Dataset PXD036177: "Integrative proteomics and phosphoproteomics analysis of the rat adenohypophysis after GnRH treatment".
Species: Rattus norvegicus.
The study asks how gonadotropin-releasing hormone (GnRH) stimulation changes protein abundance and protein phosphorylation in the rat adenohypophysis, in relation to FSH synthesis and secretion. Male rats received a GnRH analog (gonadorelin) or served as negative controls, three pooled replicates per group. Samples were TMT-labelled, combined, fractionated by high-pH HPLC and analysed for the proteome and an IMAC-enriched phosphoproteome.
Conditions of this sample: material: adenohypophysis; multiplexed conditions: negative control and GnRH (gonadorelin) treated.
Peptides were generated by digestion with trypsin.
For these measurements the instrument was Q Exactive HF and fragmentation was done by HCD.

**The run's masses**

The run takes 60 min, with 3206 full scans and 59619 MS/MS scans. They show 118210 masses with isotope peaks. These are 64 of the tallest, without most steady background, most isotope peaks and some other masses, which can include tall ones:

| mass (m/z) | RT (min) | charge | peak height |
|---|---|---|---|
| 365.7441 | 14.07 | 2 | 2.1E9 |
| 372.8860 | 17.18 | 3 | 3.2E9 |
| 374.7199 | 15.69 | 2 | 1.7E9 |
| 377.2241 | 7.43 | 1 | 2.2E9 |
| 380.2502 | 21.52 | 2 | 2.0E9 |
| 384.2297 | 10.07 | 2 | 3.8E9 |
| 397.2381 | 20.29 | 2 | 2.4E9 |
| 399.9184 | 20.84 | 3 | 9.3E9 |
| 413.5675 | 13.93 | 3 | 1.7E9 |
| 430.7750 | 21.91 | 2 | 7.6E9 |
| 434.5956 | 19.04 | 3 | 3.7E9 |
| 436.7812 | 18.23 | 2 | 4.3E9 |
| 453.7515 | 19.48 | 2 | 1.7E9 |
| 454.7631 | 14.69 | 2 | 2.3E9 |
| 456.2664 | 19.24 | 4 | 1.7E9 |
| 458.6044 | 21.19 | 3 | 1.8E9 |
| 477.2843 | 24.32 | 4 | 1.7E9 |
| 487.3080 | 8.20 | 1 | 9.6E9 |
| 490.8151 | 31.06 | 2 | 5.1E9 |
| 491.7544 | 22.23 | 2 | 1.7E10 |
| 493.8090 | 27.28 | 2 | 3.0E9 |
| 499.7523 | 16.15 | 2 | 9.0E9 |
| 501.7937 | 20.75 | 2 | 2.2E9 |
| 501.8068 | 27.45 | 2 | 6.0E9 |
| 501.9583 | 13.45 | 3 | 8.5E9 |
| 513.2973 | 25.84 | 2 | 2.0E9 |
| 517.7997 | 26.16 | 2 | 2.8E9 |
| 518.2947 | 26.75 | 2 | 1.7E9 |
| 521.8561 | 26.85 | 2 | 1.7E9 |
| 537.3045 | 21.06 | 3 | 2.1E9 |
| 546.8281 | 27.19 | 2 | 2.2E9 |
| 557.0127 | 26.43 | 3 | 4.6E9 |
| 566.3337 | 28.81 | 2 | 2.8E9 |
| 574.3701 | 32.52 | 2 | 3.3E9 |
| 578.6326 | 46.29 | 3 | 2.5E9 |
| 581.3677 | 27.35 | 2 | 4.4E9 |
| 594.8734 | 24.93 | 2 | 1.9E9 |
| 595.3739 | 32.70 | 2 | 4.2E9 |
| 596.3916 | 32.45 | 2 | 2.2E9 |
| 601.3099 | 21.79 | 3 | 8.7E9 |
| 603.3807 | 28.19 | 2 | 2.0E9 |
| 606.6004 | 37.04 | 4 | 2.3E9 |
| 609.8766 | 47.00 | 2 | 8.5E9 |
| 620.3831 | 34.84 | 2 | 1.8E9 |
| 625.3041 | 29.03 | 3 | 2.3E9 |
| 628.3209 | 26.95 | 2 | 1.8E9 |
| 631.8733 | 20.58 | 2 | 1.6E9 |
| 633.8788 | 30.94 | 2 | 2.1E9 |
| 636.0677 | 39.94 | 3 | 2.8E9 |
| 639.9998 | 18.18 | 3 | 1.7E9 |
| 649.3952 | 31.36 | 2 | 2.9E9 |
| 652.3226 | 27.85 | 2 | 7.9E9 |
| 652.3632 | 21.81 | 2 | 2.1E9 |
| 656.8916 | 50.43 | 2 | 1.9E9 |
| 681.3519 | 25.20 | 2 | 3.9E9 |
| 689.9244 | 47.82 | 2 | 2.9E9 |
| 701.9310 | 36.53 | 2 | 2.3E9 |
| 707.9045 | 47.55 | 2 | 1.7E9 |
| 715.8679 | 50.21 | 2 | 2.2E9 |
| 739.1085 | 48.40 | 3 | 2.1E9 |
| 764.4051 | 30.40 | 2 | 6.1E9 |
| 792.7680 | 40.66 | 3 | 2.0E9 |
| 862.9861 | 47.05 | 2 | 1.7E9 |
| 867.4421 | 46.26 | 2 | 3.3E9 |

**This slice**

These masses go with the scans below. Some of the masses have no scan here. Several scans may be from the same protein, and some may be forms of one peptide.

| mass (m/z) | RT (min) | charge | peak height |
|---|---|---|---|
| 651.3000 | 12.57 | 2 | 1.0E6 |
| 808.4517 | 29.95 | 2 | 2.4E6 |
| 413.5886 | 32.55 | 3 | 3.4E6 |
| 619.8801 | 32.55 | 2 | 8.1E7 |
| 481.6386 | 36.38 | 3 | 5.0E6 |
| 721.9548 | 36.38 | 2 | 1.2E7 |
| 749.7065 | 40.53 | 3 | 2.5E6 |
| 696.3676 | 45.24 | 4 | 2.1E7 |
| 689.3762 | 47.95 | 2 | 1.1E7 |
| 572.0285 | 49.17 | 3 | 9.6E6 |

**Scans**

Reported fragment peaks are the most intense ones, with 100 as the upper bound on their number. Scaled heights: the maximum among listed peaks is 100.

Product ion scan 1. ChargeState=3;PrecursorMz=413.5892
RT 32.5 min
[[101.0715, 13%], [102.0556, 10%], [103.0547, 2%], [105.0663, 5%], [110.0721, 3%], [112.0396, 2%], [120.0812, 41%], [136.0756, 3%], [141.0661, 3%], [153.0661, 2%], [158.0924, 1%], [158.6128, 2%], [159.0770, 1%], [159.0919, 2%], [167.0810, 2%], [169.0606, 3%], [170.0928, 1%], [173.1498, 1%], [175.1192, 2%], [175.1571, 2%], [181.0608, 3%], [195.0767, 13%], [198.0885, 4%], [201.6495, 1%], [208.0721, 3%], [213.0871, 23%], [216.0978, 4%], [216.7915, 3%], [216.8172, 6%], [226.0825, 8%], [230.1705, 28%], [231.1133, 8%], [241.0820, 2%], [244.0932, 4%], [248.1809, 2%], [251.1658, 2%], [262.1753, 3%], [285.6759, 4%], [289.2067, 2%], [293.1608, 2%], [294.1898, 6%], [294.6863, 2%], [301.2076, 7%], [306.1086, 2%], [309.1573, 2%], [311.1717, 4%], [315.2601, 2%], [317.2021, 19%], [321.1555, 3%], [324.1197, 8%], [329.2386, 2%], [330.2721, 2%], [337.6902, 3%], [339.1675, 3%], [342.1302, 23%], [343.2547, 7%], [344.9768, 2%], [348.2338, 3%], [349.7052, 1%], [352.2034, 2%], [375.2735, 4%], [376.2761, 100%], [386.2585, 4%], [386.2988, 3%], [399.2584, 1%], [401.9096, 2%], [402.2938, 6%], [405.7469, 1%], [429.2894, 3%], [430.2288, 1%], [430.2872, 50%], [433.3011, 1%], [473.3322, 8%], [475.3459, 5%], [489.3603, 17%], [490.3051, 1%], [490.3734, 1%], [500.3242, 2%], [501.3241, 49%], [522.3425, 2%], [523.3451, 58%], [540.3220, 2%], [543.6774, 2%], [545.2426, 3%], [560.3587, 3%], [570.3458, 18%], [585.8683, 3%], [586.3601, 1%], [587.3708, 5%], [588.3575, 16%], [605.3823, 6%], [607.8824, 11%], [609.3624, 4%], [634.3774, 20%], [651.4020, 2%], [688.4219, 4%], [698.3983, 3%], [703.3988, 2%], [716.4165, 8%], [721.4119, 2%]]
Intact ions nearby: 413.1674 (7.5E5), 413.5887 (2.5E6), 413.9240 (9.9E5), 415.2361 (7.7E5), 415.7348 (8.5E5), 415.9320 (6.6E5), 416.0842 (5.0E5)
Candidates, best first:
#1 [TMT6plex]-SLASQFK[TMT6plex]	very high, 99%
Protein: Developmentally-regulated GTP-binding protein 2 (Drg2, A6HF46)
Peak identities:
mz,ion
101.07,imm. Q
120.08,imm. F
141.07,internal-AS-H2O
159.08,internal-AS
198.09,internal-SQ-H2O
216.10,internal-SQ
230.17,cleaved tag
262.18,y2^2
289.21,a1
317.20,b1
376.28,y1
402.29,a2
430.29,b2
473.33,a3
501.32,b3
523.35,y2
560.36,a4
570.35,b4-H2O
588.36,b4
634.38,y3-NH3
651.40,y3
688.42,a5
698.40,b5-H2O
716.42,b5
721.41,y4-NH3

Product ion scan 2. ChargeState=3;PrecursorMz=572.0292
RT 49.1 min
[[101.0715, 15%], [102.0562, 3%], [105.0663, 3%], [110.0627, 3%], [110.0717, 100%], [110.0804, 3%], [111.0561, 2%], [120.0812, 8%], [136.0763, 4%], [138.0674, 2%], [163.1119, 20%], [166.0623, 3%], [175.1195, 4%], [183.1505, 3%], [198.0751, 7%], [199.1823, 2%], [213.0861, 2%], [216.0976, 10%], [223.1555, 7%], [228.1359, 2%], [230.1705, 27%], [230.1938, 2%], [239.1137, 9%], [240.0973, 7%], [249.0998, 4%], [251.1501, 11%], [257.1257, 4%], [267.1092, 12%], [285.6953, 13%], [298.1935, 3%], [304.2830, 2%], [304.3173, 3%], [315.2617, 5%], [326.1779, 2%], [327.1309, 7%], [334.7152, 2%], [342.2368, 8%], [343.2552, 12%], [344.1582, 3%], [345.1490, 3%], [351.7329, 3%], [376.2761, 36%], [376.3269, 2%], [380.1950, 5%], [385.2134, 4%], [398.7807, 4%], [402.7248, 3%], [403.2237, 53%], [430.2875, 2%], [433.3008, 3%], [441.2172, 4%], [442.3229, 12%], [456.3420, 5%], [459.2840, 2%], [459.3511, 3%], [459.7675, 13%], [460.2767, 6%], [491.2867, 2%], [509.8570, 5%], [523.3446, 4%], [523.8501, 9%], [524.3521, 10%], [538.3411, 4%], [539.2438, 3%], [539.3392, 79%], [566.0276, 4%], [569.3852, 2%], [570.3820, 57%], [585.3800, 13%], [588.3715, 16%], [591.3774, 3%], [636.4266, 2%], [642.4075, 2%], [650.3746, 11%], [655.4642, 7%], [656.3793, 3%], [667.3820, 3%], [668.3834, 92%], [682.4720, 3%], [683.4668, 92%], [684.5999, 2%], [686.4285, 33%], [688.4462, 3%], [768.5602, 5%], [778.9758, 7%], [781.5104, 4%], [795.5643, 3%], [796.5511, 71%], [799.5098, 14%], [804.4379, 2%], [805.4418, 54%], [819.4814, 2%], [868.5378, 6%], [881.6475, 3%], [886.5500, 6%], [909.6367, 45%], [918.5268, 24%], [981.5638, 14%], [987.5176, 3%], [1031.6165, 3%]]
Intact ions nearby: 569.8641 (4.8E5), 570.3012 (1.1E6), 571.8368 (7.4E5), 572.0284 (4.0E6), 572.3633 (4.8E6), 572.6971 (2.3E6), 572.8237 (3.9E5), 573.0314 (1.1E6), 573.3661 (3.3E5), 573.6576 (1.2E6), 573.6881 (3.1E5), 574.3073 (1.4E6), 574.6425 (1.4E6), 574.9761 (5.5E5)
Candidates, best first:
#1 [TMT6plex]-LVQLILHEYK[TMT6plex]	very high, 99%
Protein: Developmentally-regulated GTP-binding protein 2 (Drg2, A6HF46)
Peak identities:
mz,ion
101.07,imm. Q
102.06,imm. E
110.07,imm. H
136.08,imm. Y
223.16,internal-LH-CO
228.14,internal-VQ
230.17,cleaved tag
239.11,internal-HE-CO
249.10,internal-HE-H2O
251.15,internal-LH
267.11,internal-HE
315.26,a1
326.18,y3-NH3^2
343.26,b1
376.28,y1
380.20,internal-LHE
403.22,y4^2
442.32,b2
459.77,y5^2
523.85,b7^2
524.35,b7^2 M+1
539.34,y2
566.03,p-H2O^3
570.38,b3
588.37,b8^2
650.37,y3-H2O
668.38,y3
683.47,b4
768.56,a5
796.55,b5
805.44,y4
909.64,b6
918.53,y5
1031.62,y6

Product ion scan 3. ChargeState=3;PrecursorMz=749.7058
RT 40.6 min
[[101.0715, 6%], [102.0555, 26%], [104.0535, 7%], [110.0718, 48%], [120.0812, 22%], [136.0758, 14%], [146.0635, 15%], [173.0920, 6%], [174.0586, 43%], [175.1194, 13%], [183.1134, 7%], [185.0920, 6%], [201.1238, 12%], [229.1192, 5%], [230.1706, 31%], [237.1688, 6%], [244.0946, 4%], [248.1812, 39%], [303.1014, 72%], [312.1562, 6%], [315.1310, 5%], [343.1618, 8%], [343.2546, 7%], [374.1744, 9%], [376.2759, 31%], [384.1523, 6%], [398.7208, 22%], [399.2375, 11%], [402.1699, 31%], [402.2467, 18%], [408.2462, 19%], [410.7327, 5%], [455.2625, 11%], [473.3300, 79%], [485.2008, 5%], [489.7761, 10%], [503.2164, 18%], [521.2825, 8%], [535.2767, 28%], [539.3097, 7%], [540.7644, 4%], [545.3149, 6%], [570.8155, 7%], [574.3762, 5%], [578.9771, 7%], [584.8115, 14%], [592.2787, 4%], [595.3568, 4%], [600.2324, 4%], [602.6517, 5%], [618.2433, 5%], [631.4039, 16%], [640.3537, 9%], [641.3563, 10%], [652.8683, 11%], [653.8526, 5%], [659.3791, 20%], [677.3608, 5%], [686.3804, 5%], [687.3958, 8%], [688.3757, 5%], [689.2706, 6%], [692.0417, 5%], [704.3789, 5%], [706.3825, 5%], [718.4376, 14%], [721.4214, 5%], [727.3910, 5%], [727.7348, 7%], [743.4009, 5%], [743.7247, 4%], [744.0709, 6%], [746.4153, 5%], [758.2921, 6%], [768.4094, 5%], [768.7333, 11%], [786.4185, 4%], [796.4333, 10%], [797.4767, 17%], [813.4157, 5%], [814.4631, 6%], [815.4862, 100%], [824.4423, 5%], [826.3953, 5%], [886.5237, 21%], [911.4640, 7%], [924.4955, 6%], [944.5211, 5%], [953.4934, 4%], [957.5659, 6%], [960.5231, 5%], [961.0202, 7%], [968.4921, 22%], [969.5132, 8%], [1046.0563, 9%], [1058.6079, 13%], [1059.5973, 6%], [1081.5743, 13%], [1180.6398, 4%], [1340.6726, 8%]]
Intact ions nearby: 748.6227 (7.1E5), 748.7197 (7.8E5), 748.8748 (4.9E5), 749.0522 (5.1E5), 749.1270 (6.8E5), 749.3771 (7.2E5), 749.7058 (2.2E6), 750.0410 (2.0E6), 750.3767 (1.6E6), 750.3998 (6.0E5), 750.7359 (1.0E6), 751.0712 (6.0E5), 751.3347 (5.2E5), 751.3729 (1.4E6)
Candidates, best first:
#1 [Acetyl]-MEVTDSAQDAVTAAPSGTPK[TMT6plex]	very high, 99%
Protein: GRIP and coiled-coil domain-containing protein 2 (Gcc2, A0A0H2UH94)
Peak identities:
mz,ion
101.07,imm. Q
102.06,imm. E
104.05,imm. M
146.06,a1
173.09,internal-TA
174.06,b1
183.11,internal-VT-H2O
185.09,internal-PS
201.12,internal-VT
229.12,internal-EV
230.17,cleaved tag
237.17,y2^2
244.09,internal-QD
303.10,b2
315.13,internal-AQD
343.16,internal-PSGT
374.17,a3
376.28,y1
399.24,y6-H2O^2
402.17,b3
408.25,y6^2
473.33,y2
503.22,b4
574.38,y3
600.23,b5-H2O
618.24,b5
631.40,y4
718.44,y5
727.39,y13-H2O^2
797.48,y6-H2O
815.49,y6
886.52,y7
957.57,y8
1058.61,y9

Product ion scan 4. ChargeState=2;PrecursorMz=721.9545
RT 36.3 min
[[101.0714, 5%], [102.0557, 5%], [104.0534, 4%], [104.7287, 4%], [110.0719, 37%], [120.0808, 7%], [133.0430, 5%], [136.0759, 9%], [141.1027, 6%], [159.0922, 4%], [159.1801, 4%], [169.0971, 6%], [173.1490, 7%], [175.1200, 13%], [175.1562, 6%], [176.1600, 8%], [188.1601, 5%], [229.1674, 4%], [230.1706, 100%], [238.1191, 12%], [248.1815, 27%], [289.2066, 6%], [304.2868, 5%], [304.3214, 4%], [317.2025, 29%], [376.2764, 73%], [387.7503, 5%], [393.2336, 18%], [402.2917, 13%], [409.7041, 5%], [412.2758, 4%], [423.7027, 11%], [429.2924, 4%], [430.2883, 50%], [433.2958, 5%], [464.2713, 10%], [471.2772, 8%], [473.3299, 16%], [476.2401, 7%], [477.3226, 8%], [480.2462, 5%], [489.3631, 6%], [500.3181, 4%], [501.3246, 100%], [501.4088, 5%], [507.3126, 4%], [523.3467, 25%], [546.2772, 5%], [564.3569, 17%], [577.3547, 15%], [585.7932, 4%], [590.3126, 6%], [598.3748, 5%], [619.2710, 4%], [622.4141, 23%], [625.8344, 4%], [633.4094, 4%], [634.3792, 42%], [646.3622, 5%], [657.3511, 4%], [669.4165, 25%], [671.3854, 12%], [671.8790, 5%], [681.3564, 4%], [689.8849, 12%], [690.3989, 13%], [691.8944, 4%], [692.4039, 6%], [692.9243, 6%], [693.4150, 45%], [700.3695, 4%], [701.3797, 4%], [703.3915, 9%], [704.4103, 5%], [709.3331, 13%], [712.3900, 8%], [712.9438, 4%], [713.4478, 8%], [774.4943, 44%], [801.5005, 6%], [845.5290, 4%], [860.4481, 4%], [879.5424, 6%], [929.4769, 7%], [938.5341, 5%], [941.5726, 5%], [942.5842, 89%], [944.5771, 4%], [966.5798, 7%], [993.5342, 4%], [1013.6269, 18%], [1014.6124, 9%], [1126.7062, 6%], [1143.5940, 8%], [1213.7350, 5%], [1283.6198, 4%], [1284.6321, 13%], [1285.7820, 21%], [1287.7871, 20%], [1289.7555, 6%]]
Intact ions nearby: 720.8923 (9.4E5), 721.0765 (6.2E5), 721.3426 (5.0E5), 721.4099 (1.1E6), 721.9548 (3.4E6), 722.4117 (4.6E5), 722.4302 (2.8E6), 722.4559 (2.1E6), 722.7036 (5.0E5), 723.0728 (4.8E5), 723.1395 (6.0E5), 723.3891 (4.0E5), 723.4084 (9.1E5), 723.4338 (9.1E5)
Candidates, best first:
#1 [TMT6plex]-SLAPAPLSTK[TMT6plex]	very high, 99%
Protein: Pituitary homeobox 1 (Pitx1, Q99NA7)
Peak identities:
mz,ion
141.10,internal-AP-CO
169.10,internal-AP
230.17,cleaved tag
289.21,a1
317.20,b1
376.28,y1
387.75,y5^2
402.29,a2
412.28,b2-H2O
430.29,b2
473.33,a3
477.32,y2
501.32,b3
507.31,y8^2
564.36,y3
598.37,b4
669.42,b5
712.94,p-H2O^2
713.45,p-NH3^2
774.49,y5
845.53,y6
879.54,b7
942.58,y7
966.58,b8
1013.63,y8
1126.71,y9

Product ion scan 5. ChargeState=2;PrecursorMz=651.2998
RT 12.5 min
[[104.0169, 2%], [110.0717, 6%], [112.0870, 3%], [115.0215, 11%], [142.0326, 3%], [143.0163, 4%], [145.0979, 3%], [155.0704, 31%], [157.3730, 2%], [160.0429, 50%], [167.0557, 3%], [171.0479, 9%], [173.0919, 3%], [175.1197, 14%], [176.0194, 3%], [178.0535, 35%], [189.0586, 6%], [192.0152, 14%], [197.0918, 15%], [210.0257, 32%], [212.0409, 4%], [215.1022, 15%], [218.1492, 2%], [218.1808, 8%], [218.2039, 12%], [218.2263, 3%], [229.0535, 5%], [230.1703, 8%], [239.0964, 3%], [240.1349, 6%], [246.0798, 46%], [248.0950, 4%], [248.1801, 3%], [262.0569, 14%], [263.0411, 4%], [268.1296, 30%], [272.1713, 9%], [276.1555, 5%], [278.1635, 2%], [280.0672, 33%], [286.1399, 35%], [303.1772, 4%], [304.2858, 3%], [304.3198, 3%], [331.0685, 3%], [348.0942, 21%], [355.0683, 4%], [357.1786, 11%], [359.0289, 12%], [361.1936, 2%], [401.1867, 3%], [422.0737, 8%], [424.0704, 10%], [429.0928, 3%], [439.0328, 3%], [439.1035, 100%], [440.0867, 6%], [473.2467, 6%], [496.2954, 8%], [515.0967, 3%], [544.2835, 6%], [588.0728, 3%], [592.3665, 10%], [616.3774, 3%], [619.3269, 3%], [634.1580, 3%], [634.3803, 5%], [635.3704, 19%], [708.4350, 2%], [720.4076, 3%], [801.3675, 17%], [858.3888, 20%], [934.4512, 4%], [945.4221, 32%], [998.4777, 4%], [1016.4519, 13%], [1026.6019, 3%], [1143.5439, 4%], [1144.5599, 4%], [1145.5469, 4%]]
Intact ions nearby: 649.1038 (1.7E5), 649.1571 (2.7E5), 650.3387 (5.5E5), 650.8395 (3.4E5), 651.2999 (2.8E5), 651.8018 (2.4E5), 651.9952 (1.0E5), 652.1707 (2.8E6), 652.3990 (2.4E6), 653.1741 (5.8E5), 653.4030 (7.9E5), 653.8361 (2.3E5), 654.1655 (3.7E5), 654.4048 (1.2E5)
Candidates, best first:
#1 [Acetyl]-ATAASGPC[Carbamidomethyl]AGGSPR	very high, 99%
Protein: Nucleoporin NDC1 (Ndc1, Q6AXN4)
Peak identities:
mz,ion
112.09,imm. R-NH3
175.12,y1
197.09,b2-H2O
215.10,b2
268.13,b3-H2O
272.17,y2
286.14,b3
357.18,b4
401.19,y8^2
473.25,y5
544.28,y6
801.37,y8
858.39,y9
945.42,y10
1016.45,y11

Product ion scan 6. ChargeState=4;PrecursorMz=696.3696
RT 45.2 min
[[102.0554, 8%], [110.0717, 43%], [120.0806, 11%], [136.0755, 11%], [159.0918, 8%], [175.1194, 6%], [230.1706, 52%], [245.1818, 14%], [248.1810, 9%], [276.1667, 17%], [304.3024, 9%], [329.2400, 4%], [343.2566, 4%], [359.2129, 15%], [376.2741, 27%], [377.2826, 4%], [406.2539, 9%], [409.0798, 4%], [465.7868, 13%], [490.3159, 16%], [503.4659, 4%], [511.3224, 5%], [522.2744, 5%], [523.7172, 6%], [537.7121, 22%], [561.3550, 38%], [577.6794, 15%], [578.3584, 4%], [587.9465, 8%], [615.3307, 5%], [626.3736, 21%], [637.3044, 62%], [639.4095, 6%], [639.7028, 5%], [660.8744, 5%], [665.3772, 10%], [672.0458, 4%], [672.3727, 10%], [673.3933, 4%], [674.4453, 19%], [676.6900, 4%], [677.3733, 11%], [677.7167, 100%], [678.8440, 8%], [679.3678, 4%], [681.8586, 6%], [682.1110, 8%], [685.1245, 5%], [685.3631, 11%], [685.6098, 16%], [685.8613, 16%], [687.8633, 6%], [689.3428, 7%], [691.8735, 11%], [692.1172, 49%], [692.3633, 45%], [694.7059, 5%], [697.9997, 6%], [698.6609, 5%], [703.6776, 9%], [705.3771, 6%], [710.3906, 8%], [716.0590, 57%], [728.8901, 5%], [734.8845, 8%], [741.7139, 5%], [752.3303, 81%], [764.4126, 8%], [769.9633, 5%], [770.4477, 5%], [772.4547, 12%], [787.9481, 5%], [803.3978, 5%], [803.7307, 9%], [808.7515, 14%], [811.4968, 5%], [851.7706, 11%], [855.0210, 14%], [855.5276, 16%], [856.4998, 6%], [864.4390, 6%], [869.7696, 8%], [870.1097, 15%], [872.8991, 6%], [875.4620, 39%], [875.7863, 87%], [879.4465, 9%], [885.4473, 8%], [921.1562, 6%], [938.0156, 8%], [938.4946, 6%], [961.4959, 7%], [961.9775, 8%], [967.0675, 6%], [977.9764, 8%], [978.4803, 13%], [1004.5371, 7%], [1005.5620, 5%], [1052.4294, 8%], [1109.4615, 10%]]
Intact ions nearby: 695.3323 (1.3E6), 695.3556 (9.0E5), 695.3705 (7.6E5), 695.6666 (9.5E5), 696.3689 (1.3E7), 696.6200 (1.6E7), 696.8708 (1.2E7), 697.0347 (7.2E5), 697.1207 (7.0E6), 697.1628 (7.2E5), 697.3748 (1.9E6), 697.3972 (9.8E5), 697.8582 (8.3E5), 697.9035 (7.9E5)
Candidates, best first: none found

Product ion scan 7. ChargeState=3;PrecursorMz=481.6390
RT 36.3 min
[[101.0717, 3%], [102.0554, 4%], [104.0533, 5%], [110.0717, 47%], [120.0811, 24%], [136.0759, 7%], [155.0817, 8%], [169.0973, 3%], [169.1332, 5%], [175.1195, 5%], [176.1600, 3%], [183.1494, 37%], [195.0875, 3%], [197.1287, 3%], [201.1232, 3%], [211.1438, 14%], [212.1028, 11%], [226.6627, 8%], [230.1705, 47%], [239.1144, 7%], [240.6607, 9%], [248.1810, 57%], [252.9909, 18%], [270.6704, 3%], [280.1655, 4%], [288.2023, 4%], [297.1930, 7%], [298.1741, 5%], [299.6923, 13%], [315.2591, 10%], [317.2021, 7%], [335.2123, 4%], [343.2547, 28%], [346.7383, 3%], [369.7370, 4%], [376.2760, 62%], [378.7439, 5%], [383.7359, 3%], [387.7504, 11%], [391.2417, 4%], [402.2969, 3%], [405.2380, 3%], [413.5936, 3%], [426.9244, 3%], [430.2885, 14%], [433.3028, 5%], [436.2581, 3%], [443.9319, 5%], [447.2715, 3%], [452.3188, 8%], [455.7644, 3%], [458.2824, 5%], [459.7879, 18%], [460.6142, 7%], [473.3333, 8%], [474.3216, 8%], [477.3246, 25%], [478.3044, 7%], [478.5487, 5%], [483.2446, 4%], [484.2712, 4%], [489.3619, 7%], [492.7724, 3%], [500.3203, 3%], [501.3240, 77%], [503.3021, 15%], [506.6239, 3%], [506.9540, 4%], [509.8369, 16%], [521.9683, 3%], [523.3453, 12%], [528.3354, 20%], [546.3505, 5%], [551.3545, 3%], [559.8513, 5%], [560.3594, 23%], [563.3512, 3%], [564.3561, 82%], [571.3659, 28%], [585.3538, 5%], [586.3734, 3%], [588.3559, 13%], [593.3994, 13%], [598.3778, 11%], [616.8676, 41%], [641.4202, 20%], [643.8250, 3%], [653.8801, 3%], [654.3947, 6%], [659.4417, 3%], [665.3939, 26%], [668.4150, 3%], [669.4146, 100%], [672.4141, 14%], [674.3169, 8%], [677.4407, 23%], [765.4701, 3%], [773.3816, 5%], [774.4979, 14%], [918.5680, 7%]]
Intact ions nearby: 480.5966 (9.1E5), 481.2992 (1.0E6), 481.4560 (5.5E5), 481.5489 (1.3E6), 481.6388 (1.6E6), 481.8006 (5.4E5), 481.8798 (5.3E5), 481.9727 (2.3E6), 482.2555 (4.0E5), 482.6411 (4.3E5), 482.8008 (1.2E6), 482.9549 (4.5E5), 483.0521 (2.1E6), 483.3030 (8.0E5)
Same neutral mass as scan 4, at another charge and at about the same time. Recurring here: that scan's b3, b4, b5, y1, y2, y3, y5 and y5^2.
Candidates, best first:
#1 [TMT6plex]-SLAPAPLSTK[TMT6plex]	very high, 99%
Protein: Pituitary homeobox 1 (Pitx1, Q99NA7)
Peak identities:
mz,ion
230.17,cleaved tag
280.17,internal-PLS-H2O
298.17,internal-PLS
317.20,b1
376.28,y1
378.74,y5-H2O^2
387.75,y5^2
430.29,b2
473.33,a3
477.32,y2
501.32,b3
546.35,y3-H2O
564.36,y3
598.38,b4
641.42,a5
669.41,b5
677.44,y4
774.50,y5

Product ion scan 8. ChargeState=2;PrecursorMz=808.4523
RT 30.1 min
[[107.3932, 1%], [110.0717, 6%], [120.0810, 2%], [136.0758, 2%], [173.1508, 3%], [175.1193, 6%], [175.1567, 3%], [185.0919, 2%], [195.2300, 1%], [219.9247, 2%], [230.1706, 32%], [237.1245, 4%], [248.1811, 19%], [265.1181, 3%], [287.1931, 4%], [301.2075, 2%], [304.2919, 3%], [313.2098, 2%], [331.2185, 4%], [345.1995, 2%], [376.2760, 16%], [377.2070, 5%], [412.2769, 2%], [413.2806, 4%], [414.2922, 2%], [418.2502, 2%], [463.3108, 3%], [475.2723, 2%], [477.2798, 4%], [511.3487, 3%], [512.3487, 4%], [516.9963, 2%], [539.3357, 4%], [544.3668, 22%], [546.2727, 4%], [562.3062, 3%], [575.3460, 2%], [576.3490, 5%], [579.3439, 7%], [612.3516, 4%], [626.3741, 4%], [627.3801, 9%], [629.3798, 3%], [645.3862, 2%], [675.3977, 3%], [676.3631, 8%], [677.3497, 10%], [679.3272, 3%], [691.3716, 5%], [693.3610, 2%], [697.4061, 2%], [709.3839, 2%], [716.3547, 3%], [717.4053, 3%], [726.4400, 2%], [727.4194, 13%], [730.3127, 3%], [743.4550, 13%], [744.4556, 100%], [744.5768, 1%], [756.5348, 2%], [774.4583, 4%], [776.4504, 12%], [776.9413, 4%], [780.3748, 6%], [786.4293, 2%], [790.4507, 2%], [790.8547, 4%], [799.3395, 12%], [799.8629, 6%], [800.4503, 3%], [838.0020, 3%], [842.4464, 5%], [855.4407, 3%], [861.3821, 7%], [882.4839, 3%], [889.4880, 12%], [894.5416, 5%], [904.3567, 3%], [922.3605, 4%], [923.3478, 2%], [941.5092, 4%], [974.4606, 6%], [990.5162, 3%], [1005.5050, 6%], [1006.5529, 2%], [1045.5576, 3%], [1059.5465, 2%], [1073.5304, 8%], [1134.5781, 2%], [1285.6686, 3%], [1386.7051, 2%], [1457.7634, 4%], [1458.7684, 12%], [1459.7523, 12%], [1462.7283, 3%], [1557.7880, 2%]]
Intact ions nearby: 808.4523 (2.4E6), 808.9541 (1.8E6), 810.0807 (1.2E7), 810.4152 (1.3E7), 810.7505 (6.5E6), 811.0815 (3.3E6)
Candidates, best first:
#1 [TMT6plex]-TSGSLVDTSYK[TMT6plex]	very high, 99%
Protein: Nucleoporin NDC1 (Ndc1, Q6AXN4)
Peak identities:
mz,ion
136.08,imm. Y
230.17,cleaved tag
331.22,b1
376.28,y1
418.25,b2
475.27,b3
539.34,y2
562.31,b4
626.37,y3
675.40,b5
727.42,y4
774.46,b6
842.45,y5
889.49,b7
941.51,y6
990.52,b8
1059.55,b9-H2O
1285.67,y10

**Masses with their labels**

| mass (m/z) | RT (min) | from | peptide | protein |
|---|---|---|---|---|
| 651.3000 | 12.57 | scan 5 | [Acetyl]-ATAASGPC[Carbamidomethyl]AGGSPR | Ndc1 |
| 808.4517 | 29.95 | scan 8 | [TMT6plex]-TSGSLVDTSYK[TMT6plex] | Ndc1 |
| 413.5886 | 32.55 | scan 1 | [TMT6plex]-SLASQFK[TMT6plex] | Drg2 |
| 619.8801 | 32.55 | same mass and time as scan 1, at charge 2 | [TMT6plex]-SLASQFK[TMT6plex] | Drg2 |
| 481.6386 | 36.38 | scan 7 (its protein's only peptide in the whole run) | [TMT6plex]-SLAPAPLSTK[TMT6plex] | Pitx1 (rests on one peptide) |
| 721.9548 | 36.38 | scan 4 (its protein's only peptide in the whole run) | [TMT6plex]-SLAPAPLSTK[TMT6plex] | Pitx1 (rests on one peptide) |
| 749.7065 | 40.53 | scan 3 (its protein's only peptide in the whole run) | [Acetyl]-MEVTDSAQDAVTAAPSGTPK[TMT6plex] | Gcc2 (rests on one peptide) |
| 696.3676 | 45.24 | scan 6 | not assigned | - |
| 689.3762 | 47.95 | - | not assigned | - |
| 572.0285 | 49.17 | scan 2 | [TMT6plex]-LVQLILHEYK[TMT6plex] | Drg2 |

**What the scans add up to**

- Scans 1 and 2: 2 peptides of Developmentally-regulated GTP-binding protein 2 (Drg2, A6HF46). These scans cover residues 202-211 and 325-331 of its 364 residues.
- Scans 5 and 8: 2 peptides of Nucleoporin NDC1 (Ndc1, Q6AXN4). These scans cover residues 2-15 and 617-627 of its 673 residues.